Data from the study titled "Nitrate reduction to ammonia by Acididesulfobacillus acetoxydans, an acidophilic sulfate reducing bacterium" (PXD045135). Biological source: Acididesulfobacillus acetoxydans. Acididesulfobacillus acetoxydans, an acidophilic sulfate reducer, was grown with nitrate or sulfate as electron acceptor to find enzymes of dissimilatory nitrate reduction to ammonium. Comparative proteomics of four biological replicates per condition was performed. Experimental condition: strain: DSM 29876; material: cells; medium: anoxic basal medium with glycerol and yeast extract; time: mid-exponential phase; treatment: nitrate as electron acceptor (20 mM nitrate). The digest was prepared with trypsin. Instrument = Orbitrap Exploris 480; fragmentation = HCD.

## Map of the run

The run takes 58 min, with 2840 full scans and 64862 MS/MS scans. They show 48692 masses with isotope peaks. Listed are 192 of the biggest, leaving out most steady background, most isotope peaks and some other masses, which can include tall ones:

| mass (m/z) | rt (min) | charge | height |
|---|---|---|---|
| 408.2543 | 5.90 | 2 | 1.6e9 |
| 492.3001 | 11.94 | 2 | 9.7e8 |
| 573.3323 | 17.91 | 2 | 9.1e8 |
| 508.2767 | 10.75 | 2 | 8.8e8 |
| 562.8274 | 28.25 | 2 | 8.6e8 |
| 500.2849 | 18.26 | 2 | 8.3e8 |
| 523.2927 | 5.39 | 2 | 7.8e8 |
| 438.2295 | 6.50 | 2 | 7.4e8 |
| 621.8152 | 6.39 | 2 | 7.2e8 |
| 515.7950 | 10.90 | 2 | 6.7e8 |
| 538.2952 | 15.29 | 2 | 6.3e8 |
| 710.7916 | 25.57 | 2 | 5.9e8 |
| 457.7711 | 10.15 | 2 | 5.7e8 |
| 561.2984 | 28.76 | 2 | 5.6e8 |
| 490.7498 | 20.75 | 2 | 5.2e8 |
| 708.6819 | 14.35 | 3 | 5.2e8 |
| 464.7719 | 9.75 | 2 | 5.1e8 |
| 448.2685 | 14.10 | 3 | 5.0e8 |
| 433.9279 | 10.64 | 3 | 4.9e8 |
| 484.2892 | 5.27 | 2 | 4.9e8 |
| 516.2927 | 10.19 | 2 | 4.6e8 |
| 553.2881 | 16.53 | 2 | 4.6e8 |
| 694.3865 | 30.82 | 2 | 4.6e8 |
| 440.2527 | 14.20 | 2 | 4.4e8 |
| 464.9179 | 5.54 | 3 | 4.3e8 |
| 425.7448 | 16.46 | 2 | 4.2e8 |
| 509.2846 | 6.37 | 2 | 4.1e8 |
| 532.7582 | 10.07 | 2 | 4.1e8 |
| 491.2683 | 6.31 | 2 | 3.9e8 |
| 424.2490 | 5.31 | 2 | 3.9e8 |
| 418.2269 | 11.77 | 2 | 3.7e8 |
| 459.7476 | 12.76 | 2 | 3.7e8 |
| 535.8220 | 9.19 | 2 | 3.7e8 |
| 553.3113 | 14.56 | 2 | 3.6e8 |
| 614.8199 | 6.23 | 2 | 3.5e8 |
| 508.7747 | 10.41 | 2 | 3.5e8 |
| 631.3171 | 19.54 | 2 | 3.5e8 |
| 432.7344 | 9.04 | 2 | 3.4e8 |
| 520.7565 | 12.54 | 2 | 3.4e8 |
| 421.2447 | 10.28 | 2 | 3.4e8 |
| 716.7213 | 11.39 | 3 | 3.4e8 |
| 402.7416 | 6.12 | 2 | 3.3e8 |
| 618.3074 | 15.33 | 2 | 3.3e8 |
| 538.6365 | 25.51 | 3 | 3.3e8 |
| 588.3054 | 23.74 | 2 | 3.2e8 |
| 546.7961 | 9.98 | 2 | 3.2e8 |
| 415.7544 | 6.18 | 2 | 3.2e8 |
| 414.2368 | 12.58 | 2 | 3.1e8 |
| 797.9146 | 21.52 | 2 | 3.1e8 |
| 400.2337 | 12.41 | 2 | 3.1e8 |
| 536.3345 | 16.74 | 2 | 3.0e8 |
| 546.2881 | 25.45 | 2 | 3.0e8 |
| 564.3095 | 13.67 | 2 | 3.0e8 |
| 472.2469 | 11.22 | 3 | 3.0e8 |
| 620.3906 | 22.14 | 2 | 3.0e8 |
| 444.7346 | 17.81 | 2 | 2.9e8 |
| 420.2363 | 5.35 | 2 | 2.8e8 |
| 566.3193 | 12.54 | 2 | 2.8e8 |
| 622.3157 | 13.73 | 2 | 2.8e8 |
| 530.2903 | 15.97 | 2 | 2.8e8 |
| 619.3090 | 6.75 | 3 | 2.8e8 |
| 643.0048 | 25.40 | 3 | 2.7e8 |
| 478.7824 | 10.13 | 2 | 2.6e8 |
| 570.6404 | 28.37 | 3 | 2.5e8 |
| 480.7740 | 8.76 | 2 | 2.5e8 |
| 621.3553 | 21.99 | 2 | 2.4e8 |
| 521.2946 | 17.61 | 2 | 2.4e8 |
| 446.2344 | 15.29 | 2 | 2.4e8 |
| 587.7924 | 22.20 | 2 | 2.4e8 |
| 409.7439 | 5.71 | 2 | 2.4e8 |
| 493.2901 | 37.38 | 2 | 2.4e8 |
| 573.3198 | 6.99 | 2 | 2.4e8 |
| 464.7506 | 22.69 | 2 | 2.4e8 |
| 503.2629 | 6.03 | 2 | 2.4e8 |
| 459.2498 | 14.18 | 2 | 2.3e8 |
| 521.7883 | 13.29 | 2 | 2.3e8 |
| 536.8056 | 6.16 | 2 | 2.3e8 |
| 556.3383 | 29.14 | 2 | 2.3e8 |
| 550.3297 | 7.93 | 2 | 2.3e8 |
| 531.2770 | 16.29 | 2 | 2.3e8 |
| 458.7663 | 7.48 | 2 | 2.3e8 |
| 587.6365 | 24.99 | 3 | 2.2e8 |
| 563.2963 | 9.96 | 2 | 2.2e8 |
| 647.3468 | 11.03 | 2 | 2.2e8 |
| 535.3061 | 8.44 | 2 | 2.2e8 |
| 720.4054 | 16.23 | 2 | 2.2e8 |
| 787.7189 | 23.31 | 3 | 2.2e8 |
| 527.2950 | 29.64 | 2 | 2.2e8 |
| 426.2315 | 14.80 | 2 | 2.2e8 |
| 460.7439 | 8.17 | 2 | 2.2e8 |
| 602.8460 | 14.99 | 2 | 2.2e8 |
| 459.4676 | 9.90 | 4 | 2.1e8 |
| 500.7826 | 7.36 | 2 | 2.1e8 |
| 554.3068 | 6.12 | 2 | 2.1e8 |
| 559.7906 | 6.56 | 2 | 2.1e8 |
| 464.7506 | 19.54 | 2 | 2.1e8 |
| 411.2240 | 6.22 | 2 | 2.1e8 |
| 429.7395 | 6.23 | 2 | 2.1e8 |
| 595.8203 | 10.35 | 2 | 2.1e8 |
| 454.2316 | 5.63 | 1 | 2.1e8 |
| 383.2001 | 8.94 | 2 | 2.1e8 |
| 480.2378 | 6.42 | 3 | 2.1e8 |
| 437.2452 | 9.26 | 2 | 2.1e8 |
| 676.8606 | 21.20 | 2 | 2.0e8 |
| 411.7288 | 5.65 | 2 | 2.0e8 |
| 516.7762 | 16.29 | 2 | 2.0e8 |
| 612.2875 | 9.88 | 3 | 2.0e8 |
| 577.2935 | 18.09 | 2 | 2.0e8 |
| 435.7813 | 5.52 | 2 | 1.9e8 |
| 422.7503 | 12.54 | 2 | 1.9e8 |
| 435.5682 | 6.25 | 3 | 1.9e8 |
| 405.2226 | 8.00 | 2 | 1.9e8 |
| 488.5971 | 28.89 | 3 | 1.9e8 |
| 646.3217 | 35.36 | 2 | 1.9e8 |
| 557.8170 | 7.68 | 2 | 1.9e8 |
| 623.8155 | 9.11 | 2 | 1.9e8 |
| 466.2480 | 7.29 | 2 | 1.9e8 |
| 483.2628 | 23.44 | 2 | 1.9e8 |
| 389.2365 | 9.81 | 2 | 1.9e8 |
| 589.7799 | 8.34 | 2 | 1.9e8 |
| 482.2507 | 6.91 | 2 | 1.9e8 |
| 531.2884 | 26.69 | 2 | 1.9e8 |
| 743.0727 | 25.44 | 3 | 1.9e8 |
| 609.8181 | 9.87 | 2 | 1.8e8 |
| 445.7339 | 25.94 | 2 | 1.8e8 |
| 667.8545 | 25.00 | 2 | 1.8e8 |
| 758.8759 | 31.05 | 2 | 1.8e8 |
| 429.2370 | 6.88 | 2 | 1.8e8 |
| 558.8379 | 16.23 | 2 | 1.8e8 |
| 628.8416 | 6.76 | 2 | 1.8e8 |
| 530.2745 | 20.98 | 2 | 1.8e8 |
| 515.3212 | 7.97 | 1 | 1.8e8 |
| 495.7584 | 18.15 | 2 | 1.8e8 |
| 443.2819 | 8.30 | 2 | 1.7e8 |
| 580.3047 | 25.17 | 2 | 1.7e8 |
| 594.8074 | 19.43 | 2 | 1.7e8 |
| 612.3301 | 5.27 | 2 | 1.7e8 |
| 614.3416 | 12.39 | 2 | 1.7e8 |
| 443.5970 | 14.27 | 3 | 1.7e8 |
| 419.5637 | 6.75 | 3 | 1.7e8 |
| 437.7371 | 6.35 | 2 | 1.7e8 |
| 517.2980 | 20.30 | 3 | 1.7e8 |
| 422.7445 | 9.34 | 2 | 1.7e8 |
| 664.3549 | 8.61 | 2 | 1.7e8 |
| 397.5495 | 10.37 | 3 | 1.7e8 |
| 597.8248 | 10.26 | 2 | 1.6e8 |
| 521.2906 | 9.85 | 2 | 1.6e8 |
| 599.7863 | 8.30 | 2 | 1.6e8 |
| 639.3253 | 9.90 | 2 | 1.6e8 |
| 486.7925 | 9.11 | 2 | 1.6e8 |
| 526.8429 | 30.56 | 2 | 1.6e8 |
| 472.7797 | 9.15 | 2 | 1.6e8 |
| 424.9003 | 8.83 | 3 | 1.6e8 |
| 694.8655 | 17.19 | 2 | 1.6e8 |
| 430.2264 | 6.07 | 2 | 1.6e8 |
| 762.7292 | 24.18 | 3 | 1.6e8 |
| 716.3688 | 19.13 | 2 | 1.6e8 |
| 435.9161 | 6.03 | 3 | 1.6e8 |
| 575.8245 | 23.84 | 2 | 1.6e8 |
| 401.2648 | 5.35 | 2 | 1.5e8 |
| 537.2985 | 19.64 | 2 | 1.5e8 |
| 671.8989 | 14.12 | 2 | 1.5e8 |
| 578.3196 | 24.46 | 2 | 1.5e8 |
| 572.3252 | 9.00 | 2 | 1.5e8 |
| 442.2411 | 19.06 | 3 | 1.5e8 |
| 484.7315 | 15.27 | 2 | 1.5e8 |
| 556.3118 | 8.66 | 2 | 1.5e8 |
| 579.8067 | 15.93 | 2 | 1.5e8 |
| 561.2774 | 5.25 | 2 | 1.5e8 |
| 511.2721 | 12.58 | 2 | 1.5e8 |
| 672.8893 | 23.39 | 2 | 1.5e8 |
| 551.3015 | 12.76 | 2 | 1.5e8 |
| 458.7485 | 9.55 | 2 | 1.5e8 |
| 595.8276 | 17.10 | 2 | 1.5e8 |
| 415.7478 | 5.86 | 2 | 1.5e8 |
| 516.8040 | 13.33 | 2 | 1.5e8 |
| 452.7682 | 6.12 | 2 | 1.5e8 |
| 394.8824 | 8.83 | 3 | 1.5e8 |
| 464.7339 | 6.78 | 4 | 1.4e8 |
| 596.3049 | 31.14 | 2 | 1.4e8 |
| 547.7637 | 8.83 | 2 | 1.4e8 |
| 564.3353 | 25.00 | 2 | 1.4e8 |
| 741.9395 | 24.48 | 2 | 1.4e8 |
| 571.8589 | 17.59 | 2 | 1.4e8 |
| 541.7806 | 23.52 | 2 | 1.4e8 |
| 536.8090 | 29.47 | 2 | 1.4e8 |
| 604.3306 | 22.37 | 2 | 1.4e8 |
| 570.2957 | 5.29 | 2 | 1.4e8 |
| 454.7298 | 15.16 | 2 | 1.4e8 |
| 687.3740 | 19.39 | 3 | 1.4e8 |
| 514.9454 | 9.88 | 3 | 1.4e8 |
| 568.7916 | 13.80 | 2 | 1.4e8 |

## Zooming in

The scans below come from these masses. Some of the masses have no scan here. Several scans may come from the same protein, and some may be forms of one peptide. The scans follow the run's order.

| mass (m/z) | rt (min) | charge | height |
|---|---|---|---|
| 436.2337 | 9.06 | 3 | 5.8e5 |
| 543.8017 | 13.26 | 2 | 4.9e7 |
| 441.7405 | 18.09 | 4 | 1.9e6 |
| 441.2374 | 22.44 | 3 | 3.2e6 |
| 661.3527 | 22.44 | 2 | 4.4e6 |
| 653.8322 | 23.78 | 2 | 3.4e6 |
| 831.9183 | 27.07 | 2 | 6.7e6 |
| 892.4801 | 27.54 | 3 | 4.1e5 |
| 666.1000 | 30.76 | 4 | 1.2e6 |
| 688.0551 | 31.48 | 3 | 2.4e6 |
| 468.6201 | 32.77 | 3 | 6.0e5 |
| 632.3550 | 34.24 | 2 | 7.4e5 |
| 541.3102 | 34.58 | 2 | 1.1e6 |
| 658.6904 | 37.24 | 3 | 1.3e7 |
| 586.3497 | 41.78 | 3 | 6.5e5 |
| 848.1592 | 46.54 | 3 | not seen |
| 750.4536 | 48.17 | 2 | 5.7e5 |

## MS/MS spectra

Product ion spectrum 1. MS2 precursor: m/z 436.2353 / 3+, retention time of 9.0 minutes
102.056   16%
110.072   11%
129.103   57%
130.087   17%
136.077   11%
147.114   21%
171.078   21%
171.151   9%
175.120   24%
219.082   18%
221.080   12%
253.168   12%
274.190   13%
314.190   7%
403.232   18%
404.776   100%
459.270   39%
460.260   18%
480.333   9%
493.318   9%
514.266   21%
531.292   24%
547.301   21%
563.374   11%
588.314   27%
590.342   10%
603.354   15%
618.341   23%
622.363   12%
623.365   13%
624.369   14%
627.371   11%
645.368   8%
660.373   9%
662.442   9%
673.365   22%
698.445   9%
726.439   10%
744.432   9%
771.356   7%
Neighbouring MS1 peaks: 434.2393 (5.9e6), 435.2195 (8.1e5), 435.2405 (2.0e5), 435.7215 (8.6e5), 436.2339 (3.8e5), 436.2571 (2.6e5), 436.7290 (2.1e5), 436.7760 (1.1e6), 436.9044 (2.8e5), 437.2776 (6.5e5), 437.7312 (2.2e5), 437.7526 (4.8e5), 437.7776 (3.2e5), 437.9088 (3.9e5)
ID: RYINATEGGAVR, secure
Labelled peaks:
102.056   16% [imm(E)]
110.072   11% [none]
129.103   57% [none]
130.087   17% [none]
136.077   11% [imm(Y)]
147.114   21% [none]
171.078   21% [none]
171.151   9% [none]
175.120   24% [y1]
219.082   18% [none]
221.080   12% [none]
253.168   12% [none]
274.190   13% [y2]
314.190   7% [none]
403.232   18% [none]
404.776   100% [none]
459.270   39% [y5]
460.260   18% [none]
480.333   9% [none]
493.318   9% [none]
514.266   21% [none]
531.292   24% [none]
547.301   21% [b4]
563.374   11% [none]
588.314   27% [y6]
590.342   10% [a5]
603.354   15% [none]
618.341   23% [b5]
622.363   12% [none]
623.365   13% [none]
624.369   14% [none]
627.371   11% [none]
645.368   8% [none]
660.373   9% [none]
662.442   9% [none]
673.365   22% [none]
698.445   9% [none]
726.439   10% [none]
744.432   9% [none]
771.356   7% [none]

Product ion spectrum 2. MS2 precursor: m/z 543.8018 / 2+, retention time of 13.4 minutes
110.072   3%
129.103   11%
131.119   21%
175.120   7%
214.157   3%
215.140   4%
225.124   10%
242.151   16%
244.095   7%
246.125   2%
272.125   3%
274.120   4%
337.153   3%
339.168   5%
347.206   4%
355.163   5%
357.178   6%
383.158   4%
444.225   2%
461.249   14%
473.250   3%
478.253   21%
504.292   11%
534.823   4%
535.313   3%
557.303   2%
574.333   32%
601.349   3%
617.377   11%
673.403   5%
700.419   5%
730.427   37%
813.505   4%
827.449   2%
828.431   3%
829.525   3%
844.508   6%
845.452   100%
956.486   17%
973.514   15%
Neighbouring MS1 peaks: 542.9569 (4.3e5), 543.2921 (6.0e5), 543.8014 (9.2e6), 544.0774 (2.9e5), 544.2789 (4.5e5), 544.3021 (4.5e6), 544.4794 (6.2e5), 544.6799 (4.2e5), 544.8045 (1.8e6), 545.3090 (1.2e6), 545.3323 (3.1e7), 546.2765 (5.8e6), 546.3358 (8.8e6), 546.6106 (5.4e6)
ID: IQDGVLNATR, secure
Labelled peaks:
110.072   3% [none]
129.103   11% [none]
131.119   21% [none]
175.120   7% [y1]
214.157   3% [a2]
215.140   4% [none]
225.124   10% [b2-NH3]
242.151   16% [b2]
244.095   7% [internal QD]
246.125   2% [none]
272.125   3% [internal DGV]
274.120   4% [none]
337.153   3% [none]
339.168   5% [b3-H2O]
347.206   4% [y3]
355.163   5% [none]
357.178   6% [b3]
383.158   4% [none]
444.225   2% [y4-NH3]
461.249   14% [y4]
473.250   3% [none]
478.253   21% [y9-H2O²⁺]
504.292   11% [none]
534.823   4% [none]
535.313   3% [none]
557.303   2% [y5-NH3]
574.333   32% [y5]
601.349   3% [none]
617.377   11% [none]
673.403   5% [y6]
700.419   5% [none]
730.427   37% [y7]
813.505   4% [none]
827.449   2% [y8-H2O]
828.431   3% [y8-NH3]
829.525   3% [none]
844.508   6% [none]
845.452   100% [y8]
956.486   17% [y9-NH3]
973.514   15% [y9]

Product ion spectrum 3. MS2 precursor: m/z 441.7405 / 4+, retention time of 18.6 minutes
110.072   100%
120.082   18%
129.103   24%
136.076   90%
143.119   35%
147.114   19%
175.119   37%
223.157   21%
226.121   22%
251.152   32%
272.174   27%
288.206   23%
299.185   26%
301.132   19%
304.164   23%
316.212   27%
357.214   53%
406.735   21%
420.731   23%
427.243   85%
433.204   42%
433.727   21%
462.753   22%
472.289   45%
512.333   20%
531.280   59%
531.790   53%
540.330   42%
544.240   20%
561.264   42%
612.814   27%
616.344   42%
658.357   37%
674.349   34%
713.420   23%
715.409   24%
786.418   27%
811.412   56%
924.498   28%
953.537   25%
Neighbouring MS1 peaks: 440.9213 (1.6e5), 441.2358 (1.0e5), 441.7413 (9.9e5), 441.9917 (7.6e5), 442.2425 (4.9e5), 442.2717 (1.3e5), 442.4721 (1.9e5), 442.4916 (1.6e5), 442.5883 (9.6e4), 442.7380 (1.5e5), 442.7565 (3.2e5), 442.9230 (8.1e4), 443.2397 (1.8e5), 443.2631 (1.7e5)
ID: RAAQLYHLHLQEER, secure
Labelled peaks:
110.072   100% [imm(H)]
120.082   18% [none]
129.103   24% [none]
136.076   90% [imm(Y)]
143.119   35% [none]
147.114   19% [none]
175.119   37% [y1]
223.157   21% [internal HL-CO]
226.121   22% [none]
251.152   32% [internal HL]
272.174   27% [none]
288.206   23% [none]
299.185   26% [b3]
301.132   19% [internal YH]
304.164   23% [y2]
316.212   27% [none]
357.214   53% [none]
406.735   21% [none]
420.731   23% [b7²⁺]
427.243   85% [b4]
433.204   42% [y3]
433.727   21% [none]
462.753   22% [y7²⁺]
472.289   45% [none]
512.333   20% [a5]
531.280   59% [y8²⁺]
531.790   53% [none]
540.330   42% [b5]
544.240   20% [y4-NH3]
561.264   42% [y4]
612.814   27% [y9²⁺]
616.344   42% [none]
658.357   37% [none]
674.349   34% [y5]
713.420   23% [none]
715.409   24% [none]
786.418   27% [b13-H2O²⁺]
811.412   56% [y6]
924.498   28% [y7]
953.537   25% [b8]

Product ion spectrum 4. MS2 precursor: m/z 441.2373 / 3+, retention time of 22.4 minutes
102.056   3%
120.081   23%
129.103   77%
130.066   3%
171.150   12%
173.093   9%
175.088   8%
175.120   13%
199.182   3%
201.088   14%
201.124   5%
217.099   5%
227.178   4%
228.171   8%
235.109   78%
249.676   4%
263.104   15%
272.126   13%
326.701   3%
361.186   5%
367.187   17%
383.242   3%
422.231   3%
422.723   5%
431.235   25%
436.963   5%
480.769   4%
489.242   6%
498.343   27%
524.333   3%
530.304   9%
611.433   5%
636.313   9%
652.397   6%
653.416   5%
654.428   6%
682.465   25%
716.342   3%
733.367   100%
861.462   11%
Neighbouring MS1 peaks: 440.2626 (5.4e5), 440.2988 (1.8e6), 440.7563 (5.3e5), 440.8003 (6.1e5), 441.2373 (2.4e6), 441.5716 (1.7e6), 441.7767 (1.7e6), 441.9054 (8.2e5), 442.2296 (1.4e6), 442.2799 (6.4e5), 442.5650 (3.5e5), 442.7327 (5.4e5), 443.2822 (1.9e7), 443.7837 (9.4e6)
ID: DFVVKPFQADR, secure
Labelled peaks:
102.056   3% [none]
120.081   23% [imm(F)]
129.103   77% [none]
130.066   3% [none]
171.150   12% [none]
173.093   9% [none]
175.088   8% [none]
175.120   13% [y1]
199.182   3% [none]
201.088   14% [none]
201.124   5% [none]
217.099   5% [none]
227.178   4% [none]
228.171   8% [internal VK]
235.109   78% [a2]
249.676   4% [none]
263.104   15% [b2]
272.126   13% [none]
326.701   3% [none]
361.186   5% [y3]
367.187   17% [y6²⁺]
383.242   3% [none]
422.231   3% [y7-H2O²⁺]
422.723   5% [y7-NH3²⁺]
431.235   25% [y7²⁺]
436.963   5% [none]
480.769   4% [y8²⁺]
489.242   6% [y4]
498.343   27% [none]
524.333   3% [none]
530.304   9% [y9²⁺]
611.433   5% [none]
636.313   9% [y5]
652.397   6% [none]
653.416   5% [none]
654.428   6% [none]
682.465   25% [none]
716.342   3% [y6-NH3]
733.367   100% [y6]
861.462   11% [y7]

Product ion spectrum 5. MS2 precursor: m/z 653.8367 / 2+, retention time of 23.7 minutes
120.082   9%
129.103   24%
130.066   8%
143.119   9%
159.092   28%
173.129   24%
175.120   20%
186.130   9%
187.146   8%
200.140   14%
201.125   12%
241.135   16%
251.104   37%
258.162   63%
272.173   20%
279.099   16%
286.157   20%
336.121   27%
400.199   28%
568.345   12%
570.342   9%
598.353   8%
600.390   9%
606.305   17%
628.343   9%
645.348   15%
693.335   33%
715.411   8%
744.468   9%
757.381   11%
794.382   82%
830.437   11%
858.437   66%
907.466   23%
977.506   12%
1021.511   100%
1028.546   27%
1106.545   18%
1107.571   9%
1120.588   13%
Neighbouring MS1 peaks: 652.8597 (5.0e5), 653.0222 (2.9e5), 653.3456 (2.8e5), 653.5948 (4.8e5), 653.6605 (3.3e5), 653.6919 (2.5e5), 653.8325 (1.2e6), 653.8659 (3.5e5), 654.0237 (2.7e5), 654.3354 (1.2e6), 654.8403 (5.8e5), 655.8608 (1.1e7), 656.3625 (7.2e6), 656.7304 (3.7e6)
ID: WVNITSGYNPR, secure
Labelled peaks:
120.082   9% [none]
129.103   24% [none]
130.066   8% [none]
143.119   9% [none]
159.092   28% [imm(W)]
173.129   24% [none]
175.120   20% [y1]
186.130   9% [none]
187.146   8% [none]
200.140   14% [none]
201.125   12% [none]
241.135   16% [none]
251.104   37% [none]
258.162   63% [a2]
272.173   20% [y2]
279.099   16% [none]
286.157   20% [b2]
336.121   27% [none]
400.199   28% [b3]
568.345   12% [none]
570.342   9% [none]
598.353   8% [none]
600.390   9% [none]
606.305   17% [y5]
628.343   9% [none]
645.348   15% [none]
693.335   33% [y6]
715.411   8% [none]
744.468   9% [none]
757.381   11% [none]
794.382   82% [y7]
830.437   11% [none]
858.437   66% [none]
907.466   23% [y8]
977.506   12% [none]
1021.511   100% [y9]
1028.546   27% [none]
1106.545   18% [none]
1107.571   9% [none]
1120.588   13% [y10]
Looks chimeric with: DYGITEQDIPR, charge 2, m/z 653.82; its peaks: b2 279.10, b3 336.12, y5 628.34, y7 858.44, y9 1028.55

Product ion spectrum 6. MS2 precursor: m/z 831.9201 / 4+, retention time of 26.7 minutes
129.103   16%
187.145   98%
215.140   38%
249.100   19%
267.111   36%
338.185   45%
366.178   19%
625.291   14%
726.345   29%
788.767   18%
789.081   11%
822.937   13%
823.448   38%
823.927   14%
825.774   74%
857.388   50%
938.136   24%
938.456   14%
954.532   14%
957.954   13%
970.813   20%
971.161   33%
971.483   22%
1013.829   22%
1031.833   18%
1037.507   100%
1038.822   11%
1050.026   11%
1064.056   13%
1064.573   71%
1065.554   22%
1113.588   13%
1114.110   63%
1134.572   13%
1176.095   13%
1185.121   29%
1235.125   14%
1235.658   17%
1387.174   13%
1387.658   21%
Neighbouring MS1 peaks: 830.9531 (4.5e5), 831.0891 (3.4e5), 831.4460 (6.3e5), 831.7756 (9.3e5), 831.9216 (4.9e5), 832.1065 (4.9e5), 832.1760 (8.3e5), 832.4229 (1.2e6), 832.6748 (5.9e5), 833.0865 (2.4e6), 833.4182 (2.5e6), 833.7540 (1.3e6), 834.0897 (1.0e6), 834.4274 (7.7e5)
ID: TLAEVQSERPLYPVRDIEGNTVMTTADYR, probable
Labelled peaks:
129.103   16% [none]
187.145   98% [a2]
215.140   38% [b2]
249.100   19% [none]
267.111   36% [none]
338.185   45% [y2]
366.178   19% [none]
625.291   14% [y5]
726.345   29% [y6]
788.767   18% [none]
789.081   11% [none]
822.937   13% [none]
823.448   38% [none]
823.927   14% [none]
825.774   74% [none]
857.388   50% [y7]
938.136   24% [none]
938.456   14% [y8-H2O]
954.532   14% [none]
957.954   13% [none]
970.813   20% [y25³⁺]
971.161   33% [none]
971.483   22% [none]
1013.829   22% [y26³⁺]
1031.833   18% [none]
1037.507   100% [y27³⁺]
1038.822   11% [none]
1050.026   11% [none]
1064.056   13% [none]
1064.573   71% [none]
1065.554   22% [none]
1113.588   13% [none]
1114.110   63% [none]
1134.572   13% [b20²⁺]
1176.095   13% [b21-H2O²⁺]
1185.121   29% [b21²⁺]
1235.125   14% [none]
1235.658   17% [none]
1387.174   13% [none]
1387.658   21% [none]

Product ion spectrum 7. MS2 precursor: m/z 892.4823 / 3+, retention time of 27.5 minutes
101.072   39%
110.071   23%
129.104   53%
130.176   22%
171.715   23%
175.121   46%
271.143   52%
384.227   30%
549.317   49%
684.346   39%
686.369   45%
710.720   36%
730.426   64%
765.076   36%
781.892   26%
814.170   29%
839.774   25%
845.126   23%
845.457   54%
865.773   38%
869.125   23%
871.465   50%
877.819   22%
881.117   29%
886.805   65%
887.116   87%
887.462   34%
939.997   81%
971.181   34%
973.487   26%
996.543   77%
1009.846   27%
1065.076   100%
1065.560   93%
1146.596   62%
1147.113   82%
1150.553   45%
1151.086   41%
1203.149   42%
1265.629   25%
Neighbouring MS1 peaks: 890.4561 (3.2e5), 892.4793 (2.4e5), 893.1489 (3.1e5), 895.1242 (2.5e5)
Against scan 2, this peptide measures about 1588.84 Da heavier. Shared peaks include that scan's y1, y7 and y8.
ID: AAQLYHLHLQEERIQDGVLNATR, secure
Labelled peaks:
101.072   39% [imm(Q)]
110.071   23% [imm(H)]
129.104   53% [none]
130.176   22% [none]
171.715   23% [none]
175.121   46% [y1]
271.143   52% [b3]
384.227   30% [b4]
549.317   49% [none]
684.346   39% [b6]
686.369   45% [y12²⁺]
710.720   36% [none]
730.426   64% [y7]
765.076   36% [none]
781.892   26% [none]
814.170   29% [none]
839.774   25% [none]
845.126   23% [none]
845.457   54% [y8]
865.773   38% [none]
869.125   23% [none]
871.465   50% [y15²⁺]
877.819   22% [none]
881.117   29% [none]
886.805   65% [p-NH3³⁺]
887.116   87% [none]
887.462   34% [none]
939.997   81% [y16²⁺]
971.181   34% [none]
973.487   26% [b16²⁺]
996.543   77% [y17²⁺]
1009.846   27% [none]
1065.076   100% [y18²⁺]
1065.560   93% [none]
1146.596   62% [y19²⁺]
1147.113   82% [none]
1150.553   45% [none]
1151.086   41% [none]
1203.149   42% [y20²⁺]
1265.629   25% [none]

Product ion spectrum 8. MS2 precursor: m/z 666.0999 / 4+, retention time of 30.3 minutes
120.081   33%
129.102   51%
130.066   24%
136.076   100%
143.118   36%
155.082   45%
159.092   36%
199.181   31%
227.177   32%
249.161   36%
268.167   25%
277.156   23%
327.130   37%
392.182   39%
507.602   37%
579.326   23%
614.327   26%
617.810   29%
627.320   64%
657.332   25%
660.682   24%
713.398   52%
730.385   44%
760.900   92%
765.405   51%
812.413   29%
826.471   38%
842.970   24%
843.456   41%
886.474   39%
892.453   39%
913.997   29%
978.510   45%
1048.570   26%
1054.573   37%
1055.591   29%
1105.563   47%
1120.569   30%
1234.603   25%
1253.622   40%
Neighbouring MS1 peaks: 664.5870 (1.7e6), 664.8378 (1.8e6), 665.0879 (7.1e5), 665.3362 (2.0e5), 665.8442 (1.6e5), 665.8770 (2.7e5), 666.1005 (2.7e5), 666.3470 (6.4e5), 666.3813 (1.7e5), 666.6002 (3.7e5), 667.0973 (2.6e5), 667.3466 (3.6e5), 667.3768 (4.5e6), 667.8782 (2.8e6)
ID: HQLVTWVNYPGLPDNPYHALAQK, uncertain
Labelled peaks:
120.081   33% [none]
129.102   51% [y1-H2O]
130.066   24% [none]
136.076   100% [imm(Y)]
143.118   36% [none]
155.082   45% [none]
159.092   36% [imm(W)]
199.181   31% [none]
227.177   32% [none]
249.161   36% [none]
268.167   25% [internal PGL]
277.156   23% [none]
327.130   37% [internal PDN]
392.182   39% [none]
507.602   37% [y14³⁺]
579.326   23% [b5]
614.327   26% [none]
617.810   29% [none]
627.320   64% [y11²⁺]
657.332   25% [none]
660.682   24% [none]
713.398   52% [none]
730.385   44% [none]
760.900   92% [y14²⁺]
765.405   51% [b6]
812.413   29% [none]
826.471   38% [none]
842.970   24% [none]
843.456   41% [none]
886.474   39% [none]
892.453   39% [none]
913.997   29% [none]
978.510   45% [b8]
1048.570   26% [none]
1054.573   37% [none]
1055.591   29% [none]
1105.563   47% [none]
1120.569   30% [none]
1234.603   25% [none]
1253.622   40% [y11]

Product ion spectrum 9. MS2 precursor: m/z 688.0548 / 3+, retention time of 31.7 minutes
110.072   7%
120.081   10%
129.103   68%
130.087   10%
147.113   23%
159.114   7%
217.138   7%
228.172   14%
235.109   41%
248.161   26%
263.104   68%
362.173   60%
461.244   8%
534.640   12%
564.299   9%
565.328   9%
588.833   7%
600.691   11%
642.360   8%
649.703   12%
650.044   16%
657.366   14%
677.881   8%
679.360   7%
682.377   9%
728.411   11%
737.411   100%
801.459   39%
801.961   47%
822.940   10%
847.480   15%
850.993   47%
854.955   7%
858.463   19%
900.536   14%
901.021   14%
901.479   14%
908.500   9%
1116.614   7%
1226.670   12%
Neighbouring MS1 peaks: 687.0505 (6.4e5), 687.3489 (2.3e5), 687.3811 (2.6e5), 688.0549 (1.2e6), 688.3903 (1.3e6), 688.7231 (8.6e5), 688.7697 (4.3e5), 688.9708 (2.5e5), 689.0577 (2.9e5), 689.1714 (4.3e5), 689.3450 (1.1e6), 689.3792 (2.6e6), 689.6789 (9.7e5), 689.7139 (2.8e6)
Compared with scan 4, the neutral mass is about 740.45 Da heavier. Shared peaks include that scan's b2. Shifted by that mass, divided by the ion's charge: that scan's y6²⁺ to 737.41 (y13²⁺ here), y7²⁺ to 801.46 (y14²⁺ here), y8²⁺ to 850.99 (y15²⁺ here), y9²⁺ to 900.54 (y16²⁺ here).
ID: DFVVKPFQADRVIEAVTK, probable
Labelled peaks:
110.072   7% [none]
120.081   10% [imm(F)]
129.103   68% [y1-H2O]
130.087   10% [y1-NH3]
147.113   23% [y1]
159.114   7% [none]
217.138   7% [none]
228.172   14% [internal VK]
235.109   41% [a2]
248.161   26% [y2]
263.104   68% [b2]
362.173   60% [b3]
461.244   8% [b4]
534.640   12% [none]
564.299   9% [none]
565.328   9% [none]
588.833   7% [none]
600.691   11% [y16³⁺]
642.360   8% [none]
649.703   12% [none]
650.044   16% [none]
657.366   14% [none]
677.881   8% [none]
679.360   7% [none]
682.377   9% [p-NH3³⁺]
728.411   11% [y13-H2O²⁺]
737.411   100% [y13²⁺]
801.459   39% [y14²⁺]
801.961   47% [y14²⁺ isotope]
822.940   10% [b14²⁺]
847.480   15% [none]
850.993   47% [y15²⁺]
854.955   7% [none]
858.463   19% [b15²⁺]
900.536   14% [y16²⁺]
901.021   14% [none]
901.479   14% [none]
908.500   9% [none]
1116.614   7% [none]
1226.670   12% [none]

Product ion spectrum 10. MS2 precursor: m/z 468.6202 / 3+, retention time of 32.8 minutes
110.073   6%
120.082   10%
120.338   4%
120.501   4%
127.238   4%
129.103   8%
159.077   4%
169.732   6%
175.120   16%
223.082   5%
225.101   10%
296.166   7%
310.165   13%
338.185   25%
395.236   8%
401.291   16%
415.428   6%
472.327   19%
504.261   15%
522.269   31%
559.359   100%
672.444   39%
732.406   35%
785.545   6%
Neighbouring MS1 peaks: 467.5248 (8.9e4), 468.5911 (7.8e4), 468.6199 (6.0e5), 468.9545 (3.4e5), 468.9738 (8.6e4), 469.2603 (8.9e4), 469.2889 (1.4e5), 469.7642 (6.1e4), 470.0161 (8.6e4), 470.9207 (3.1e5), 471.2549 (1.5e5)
ID: SHLPSPLISALLR, secure
Labelled peaks:
110.073   6% [imm(H)]
120.082   10% [none]
120.338   4% [none]
120.501   4% [none]
127.238   4% [none]
129.103   8% [none]
159.077   4% [internal SA]
169.732   6% [none]
175.120   16% [y1]
223.082   5% [none]
225.101   10% [b2]
296.166   7% [none]
310.165   13% [b6²⁺]
338.185   25% [b3]
395.236   8% [none]
401.291   16% [y3]
415.428   6% [none]
472.327   19% [y4]
504.261   15% [b5-H2O]
522.269   31% [b5]
559.359   100% [y5]
672.444   39% [y6]
732.406   35% [b7]
785.545   6% [none]

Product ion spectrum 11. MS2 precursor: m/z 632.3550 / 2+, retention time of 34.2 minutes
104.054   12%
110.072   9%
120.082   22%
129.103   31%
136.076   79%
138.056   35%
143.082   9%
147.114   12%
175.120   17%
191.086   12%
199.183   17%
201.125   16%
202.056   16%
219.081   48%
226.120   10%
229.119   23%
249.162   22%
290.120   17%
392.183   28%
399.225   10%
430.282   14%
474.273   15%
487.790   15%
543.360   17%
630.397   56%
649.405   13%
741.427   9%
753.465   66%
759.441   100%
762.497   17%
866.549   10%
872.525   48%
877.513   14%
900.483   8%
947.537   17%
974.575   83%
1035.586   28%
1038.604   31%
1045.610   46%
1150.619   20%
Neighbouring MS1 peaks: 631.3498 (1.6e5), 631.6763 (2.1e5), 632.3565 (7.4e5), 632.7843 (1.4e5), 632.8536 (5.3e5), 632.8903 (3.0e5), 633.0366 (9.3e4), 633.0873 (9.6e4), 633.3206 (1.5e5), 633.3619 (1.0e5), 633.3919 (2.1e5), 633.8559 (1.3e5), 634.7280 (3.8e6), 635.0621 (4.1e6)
ID: LDYLESLALAR, secure
Labelled peaks:
104.054   12% [none]
110.072   9% [none]
120.082   22% [none]
129.103   31% [none]
136.076   79% [imm(Y)]
138.056   35% [none]
143.082   9% [none]
147.114   12% [none]
175.120   17% [y1]
191.086   12% [none]
199.183   17% [none]
201.125   16% [a2]
202.056   16% [none]
219.081   48% [none]
226.120   10% [none]
229.119   23% [b2]
249.162   22% [none]
290.120   17% [none]
392.183   28% [b3]
399.225   10% [none]
430.282   14% [y4]
474.273   15% [none]
487.790   15% [none]
543.360   17% [y5]
630.397   56% [y6]
649.405   13% [none]
741.427   9% [y7-H2O]
753.465   66% [none]
759.441   100% [y7]
762.497   17% [none]
866.549   10% [none]
872.525   48% [y8]
877.513   14% [none]
900.483   8% [none]
947.537   17% [none]
974.575   83% [none]
1035.586   28% [y9]
1038.604   31% [none]
1045.610   46% [none]
1150.619   20% [y10]
Looks chimeric with: AM[Oxidation]APDLTLFIR, charge 2, m/z 632.35; its peaks: b2 219.08, b3 290.12, y5 649.41, y6 762.50, y8 974.58, y9 1045.61

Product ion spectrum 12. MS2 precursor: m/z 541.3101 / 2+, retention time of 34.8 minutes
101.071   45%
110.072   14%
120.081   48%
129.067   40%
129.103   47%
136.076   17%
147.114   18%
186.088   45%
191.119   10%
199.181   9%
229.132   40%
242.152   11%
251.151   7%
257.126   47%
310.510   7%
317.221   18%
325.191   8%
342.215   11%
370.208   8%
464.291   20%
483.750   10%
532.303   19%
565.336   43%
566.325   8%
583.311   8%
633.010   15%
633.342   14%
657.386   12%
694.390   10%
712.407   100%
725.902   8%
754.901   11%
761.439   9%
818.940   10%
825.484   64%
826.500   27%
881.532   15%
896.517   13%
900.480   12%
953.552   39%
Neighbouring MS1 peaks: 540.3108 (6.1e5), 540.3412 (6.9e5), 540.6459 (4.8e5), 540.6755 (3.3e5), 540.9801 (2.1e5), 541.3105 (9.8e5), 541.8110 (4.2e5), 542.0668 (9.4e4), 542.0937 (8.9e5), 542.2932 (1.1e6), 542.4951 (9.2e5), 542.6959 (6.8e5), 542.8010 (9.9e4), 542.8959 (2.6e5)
ID: GAGAIFTFGLK, secure
Labelled peaks:
101.071   45% [a2]
110.072   14% [none]
120.081   48% [imm(F)]
129.067   40% [b2]
129.103   47% [y1-H2O]
136.076   17% [none]
147.114   18% [y1]
186.088   45% [b3]
191.119   10% [none]
199.181   9% [none]
229.132   40% [a4]
242.152   11% [internal GAI]
251.151   7% [none]
257.126   47% [b4]
310.510   7% [none]
317.221   18% [y3]
325.191   8% [none]
342.215   11% [a5]
370.208   8% [b5]
464.291   20% [y4]
483.750   10% [none]
532.303   19% [p-H2O²⁺]
565.336   43% [y5]
566.325   8% [none]
583.311   8% [none]
633.010   15% [none]
633.342   14% [none]
657.386   12% [none]
694.390   10% [y6-H2O]
712.407   100% [y6]
725.902   8% [none]
754.901   11% [none]
761.439   9% [none]
818.940   10% [none]
825.484   64% [y7]
826.500   27% [none]
881.532   15% [none]
896.517   13% [y8]
900.480   12% [none]
953.552   39% [y9]

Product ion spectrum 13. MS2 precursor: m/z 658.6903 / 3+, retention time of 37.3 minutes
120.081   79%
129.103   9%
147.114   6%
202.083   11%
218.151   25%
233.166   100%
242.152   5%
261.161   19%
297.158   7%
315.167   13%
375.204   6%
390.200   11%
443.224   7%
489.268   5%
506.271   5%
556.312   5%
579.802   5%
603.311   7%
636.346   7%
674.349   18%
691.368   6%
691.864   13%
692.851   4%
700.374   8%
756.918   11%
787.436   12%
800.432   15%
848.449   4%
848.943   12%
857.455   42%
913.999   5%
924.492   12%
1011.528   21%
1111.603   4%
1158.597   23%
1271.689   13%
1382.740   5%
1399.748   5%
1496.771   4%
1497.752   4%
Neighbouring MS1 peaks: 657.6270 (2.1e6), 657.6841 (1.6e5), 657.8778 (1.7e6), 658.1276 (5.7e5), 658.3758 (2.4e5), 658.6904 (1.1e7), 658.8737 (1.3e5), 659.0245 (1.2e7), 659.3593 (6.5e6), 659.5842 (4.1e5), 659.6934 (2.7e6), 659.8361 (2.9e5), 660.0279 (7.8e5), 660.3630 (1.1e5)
ID: FINSLQLFSHLANVGDAK, secure
Labelled peaks:
120.081   79% [imm(F)]
129.103   9% [y1-H2O]
147.114   6% [y1]
202.083   11% [internal NS]
218.151   25% [y2]
233.166   100% [a2]
242.152   5% [internal LQ]
261.161   19% [b2]
297.158   7% [none]
315.167   13% [y3-H2O]
375.204   6% [b3]
390.200   11% [y4]
443.224   7% [none]
489.268   5% [y5]
506.271   5% [y10²⁺]
556.312   5% [none]
579.802   5% [y11²⁺]
603.311   7% [y6]
636.346   7% [y12²⁺]
674.349   18% [y7]
691.368   6% [y13-H2O²⁺]
691.864   13% [y13-NH3²⁺]
692.851   4% [none]
700.374   8% [y13²⁺]
756.918   11% [y14²⁺]
787.436   12% [y8]
800.432   15% [y15²⁺]
848.449   4% [y16-H2O²⁺]
848.943   12% [y16-NH3²⁺]
857.455   42% [y16²⁺]
913.999   5% [y17²⁺]
924.492   12% [y9]
1011.528   21% [y10]
1111.603   4% [none]
1158.597   23% [y11]
1271.689   13% [y12]
1382.740   5% [none]
1399.748   5% [y13]
1496.771   4% [none]
1497.752   4% [none]

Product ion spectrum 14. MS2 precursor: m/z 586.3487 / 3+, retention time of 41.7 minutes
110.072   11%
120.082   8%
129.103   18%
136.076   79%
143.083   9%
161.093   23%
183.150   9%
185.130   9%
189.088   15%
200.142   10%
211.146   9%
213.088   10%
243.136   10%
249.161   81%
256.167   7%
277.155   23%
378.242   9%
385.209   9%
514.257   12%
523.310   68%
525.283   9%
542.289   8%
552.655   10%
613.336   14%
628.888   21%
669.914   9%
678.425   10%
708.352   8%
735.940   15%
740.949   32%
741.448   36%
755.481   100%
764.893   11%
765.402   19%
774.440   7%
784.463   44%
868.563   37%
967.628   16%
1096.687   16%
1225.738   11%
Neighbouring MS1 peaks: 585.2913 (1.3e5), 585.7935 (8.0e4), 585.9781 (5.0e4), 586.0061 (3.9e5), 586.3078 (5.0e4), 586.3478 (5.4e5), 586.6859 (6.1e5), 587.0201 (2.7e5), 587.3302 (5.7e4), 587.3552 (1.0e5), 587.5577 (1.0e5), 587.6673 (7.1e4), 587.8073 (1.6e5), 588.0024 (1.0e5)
ID: YIAALEEVLPLLREK, secure
Labelled peaks:
110.072   11% [none]
120.082   8% [none]
129.103   18% [y1-H2O]
136.076   79% [imm(Y)]
143.083   9% [internal AA]
161.093   23% [none]
183.150   9% [internal LP-CO]
185.130   9% [internal IA]
189.088   15% [none]
200.142   10% [none]
211.146   9% [internal LP]
213.088   10% [none]
243.136   10% [internal LE]
249.161   81% [a2]
256.167   7% [internal IAA]
277.155   23% [b2]
378.242   9% [y6²⁺]
385.209   9% [internal AALE]
514.257   12% [none]
523.310   68% [none]
525.283   9% [none]
542.289   8% [none]
552.655   10% [none]
613.336   14% [none]
628.888   21% [none]
669.914   9% [y11²⁺]
678.425   10% [none]
708.352   8% [none]
735.940   15% [none]
740.949   32% [y13²⁺]
741.448   36% [b13²⁺]
755.481   100% [y6]
764.893   11% [none]
765.402   19% [none]
774.440   7% [none]
784.463   44% [none]
868.563   37% [y7]
967.628   16% [y8]
1096.687   16% [y9]
1225.738   11% [y10]

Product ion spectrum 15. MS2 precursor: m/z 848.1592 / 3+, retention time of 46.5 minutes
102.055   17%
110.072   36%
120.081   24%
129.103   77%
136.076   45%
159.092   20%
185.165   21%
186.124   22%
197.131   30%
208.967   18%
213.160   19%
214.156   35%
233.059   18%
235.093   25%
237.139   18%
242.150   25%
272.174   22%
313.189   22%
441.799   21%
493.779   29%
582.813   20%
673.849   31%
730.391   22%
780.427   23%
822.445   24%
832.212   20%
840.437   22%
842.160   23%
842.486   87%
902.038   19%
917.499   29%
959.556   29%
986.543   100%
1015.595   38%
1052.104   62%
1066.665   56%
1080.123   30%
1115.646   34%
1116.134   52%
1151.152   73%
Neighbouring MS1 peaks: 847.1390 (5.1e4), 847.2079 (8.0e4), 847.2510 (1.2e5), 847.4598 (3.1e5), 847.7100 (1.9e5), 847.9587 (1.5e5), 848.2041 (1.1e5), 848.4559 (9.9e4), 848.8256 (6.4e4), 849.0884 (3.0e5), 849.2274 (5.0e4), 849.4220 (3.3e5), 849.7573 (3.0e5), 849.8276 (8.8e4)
ID: QLAAELDELRSHLPSPLISALLR, probable
Labelled peaks:
102.055   17% [imm(E)]
110.072   36% [imm(H)]
120.081   24% [none]
129.103   77% [none]
136.076   45% [none]
159.092   20% [none]
185.165   21% [none]
186.124   22% [none]
197.131   30% [none]
208.967   18% [none]
213.160   19% [none]
214.156   35% [a2]
233.059   18% [none]
235.093   25% [none]
237.139   18% [none]
242.150   25% [b2]
272.174   22% [none]
313.189   22% [b3]
441.799   21% [y8²⁺]
493.779   29% [none]
582.813   20% [none]
673.849   31% [b12-NH3²⁺]
730.391   22% [b13-NH3²⁺]
780.427   23% [none]
822.445   24% [none]
832.212   20% [none]
840.437   22% [none]
842.160   23% [p-H2O³⁺]
842.486   87% [p-NH3³⁺]
902.038   19% [none]
917.499   29% [none]
959.556   29% [none]
986.543   100% [none]
1015.595   38% [y18²⁺]
1052.104   62% [none]
1066.665   56% [y10]
1080.123   30% [y19²⁺]
1115.646   34% [y20²⁺]
1116.134   52% [none]
1151.152   73% [y21²⁺]

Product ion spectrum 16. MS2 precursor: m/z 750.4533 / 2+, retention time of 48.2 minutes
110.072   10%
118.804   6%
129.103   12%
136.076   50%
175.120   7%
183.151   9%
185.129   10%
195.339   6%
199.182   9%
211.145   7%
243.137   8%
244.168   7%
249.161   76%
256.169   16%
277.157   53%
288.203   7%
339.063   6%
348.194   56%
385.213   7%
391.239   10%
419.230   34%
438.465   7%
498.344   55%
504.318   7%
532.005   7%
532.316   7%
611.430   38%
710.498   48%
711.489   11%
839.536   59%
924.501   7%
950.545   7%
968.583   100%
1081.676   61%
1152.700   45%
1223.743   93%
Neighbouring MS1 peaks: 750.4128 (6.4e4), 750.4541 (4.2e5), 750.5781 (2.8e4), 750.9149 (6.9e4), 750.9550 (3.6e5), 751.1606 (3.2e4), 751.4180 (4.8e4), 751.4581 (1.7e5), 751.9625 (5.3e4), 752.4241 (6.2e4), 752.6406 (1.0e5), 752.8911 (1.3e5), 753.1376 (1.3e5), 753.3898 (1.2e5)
Compared with scan 14, this peptide measures about 257.13 Da lighter. The peaks in common include that scan's b2. Shifted by that mass: that scan's y6 to 498.34 (y4 here), y7 to 611.43 (y5 here), y8 to 710.50 (y6 here), y9 to 839.54 (y7 here).
ID: YIAALEEVLPLLR, secure
Labelled peaks:
110.072   10% [none]
118.804   6% [none]
129.103   12% [none]
136.076   50% [imm(Y)]
175.120   7% [y1]
183.151   9% [internal LP-CO]
185.129   10% [internal IA]
195.339   6% [none]
199.182   9% [none]
211.145   7% [internal LP]
243.137   8% [internal LE]
244.168   7% [none]
249.161   76% [a2]
256.169   16% [internal IAA]
277.157   53% [b2]
288.203   7% [y2]
339.063   6% [none]
348.194   56% [b3]
385.213   7% [internal AALE]
391.239   10% [a4]
419.230   34% [b4]
438.465   7% [none]
498.344   55% [y4]
504.318   7% [a5]
532.005   7% [none]
532.316   7% [b5]
611.430   38% [y5]
710.498   48% [y6]
711.489   11% [none]
839.536   59% [y7]
924.501   7% [none]
950.545   7% [none]
968.583   100% [y8]
1081.676   61% [y9]
1152.700   45% [y10]
1223.743   93% [y11]

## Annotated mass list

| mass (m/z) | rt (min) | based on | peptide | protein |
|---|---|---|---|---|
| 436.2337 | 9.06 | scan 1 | RYINATEGGAVR | 6-hydroxymethylpterin diphosphokinase MptE-like (A0A8S0WI92) |
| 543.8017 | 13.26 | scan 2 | IQDGVLNATR | pheA |
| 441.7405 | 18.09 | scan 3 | RAAQLYHLHLQEER | pheA |
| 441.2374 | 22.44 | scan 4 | DFVVKPFQADR | Stage 0 sporulation protein A homolog (A0A8S0W9X6) |
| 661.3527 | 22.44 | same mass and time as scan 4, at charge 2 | DFVVKPFQADR | Stage 0 sporulation protein A homolog (A0A8S0W9X6) |
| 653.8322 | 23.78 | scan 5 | WVNITSGYNPR | 6-hydroxymethylpterin diphosphokinase MptE-like (A0A8S0WI92) |
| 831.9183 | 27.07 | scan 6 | TLAEVQSERPLYPVRDIEGNTVMTTADYR | 6-hydroxymethylpterin diphosphokinase MptE-like (A0A8S0WI92) |
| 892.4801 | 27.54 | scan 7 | AAQLYHLHLQEERIQDGVLNATR | pheA |
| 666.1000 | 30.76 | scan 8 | HQLVTWVNYPGLPDNPYHALAQK (uncertain) | O-succinylhomoserine sulfhydrylase (A0A8S0VW37), if the peptide is right |
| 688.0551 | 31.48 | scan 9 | DFVVKPFQADRVIEAVTK | Stage 0 sporulation protein A homolog (A0A8S0W9X6) |
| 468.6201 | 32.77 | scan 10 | SHLPSPLISALLR | 2-hydroxyglutaryl-CoA dehydratase, D-component (A0A8S0WFN1) |
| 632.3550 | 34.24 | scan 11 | LDYLESLALAR | 2-hydroxyglutaryl-CoA dehydratase, D-component (A0A8S0WFN1) |
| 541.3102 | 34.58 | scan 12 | GAGAIFTFGLK | O-succinylhomoserine sulfhydrylase (A0A8S0VW37) |
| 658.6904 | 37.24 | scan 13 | FINSLQLFSHLANVGDAK | O-succinylhomoserine sulfhydrylase (A0A8S0VW37) |
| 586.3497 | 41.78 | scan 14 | YIAALEEVLPLLREK | 2-hydroxyglutaryl-CoA dehydratase, D-component (A0A8S0WFN1) |
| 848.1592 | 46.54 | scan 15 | QLAAELDELRSHLPSPLISALLR | 2-hydroxyglutaryl-CoA dehydratase, D-component (A0A8S0WFN1) |
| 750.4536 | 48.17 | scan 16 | YIAALEEVLPLLR | 2-hydroxyglutaryl-CoA dehydratase, D-component (A0A8S0WFN1) |

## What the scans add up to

- Scans 1, 5 and 6: 3 peptides of 6-hydroxymethylpterin diphosphokinase MptE-like (DEACI_2056, A0A8S0WI92). These scans cover residues 51-61, 398-426 and 442-453 of its 656 residues.
- Scans 2, 3 and 7: 3 peptides of Prephenate dehydratase (pheA, A0A8S0Y2P9). These scans cover residues 157-180 of its 284 residues.
- Scans 4 and 9: 2 peptides of Stage 0 sporulation protein A homolog (DEACI_0261, A0A8S0W9X6). These scans cover residues 100-117 of its 120 residues.
- Scans 10, 11, 14, 15 and 16: 5 peptides of 2-hydroxyglutaryl-CoA dehydratase, D-component (DEACI_1855, A0A8S0WFN1). These scans cover residues 215-237, 247-261 and 347-357 of its 416 residues.
- Scans 12 and 13: 2 peptides of O-succinylhomoserine sulfhydrylase (DEACI_1036, A0A8S0VW37). These scans cover residues 339-349 and 358-375 of its 429 residues. Scan 8 may belong here too.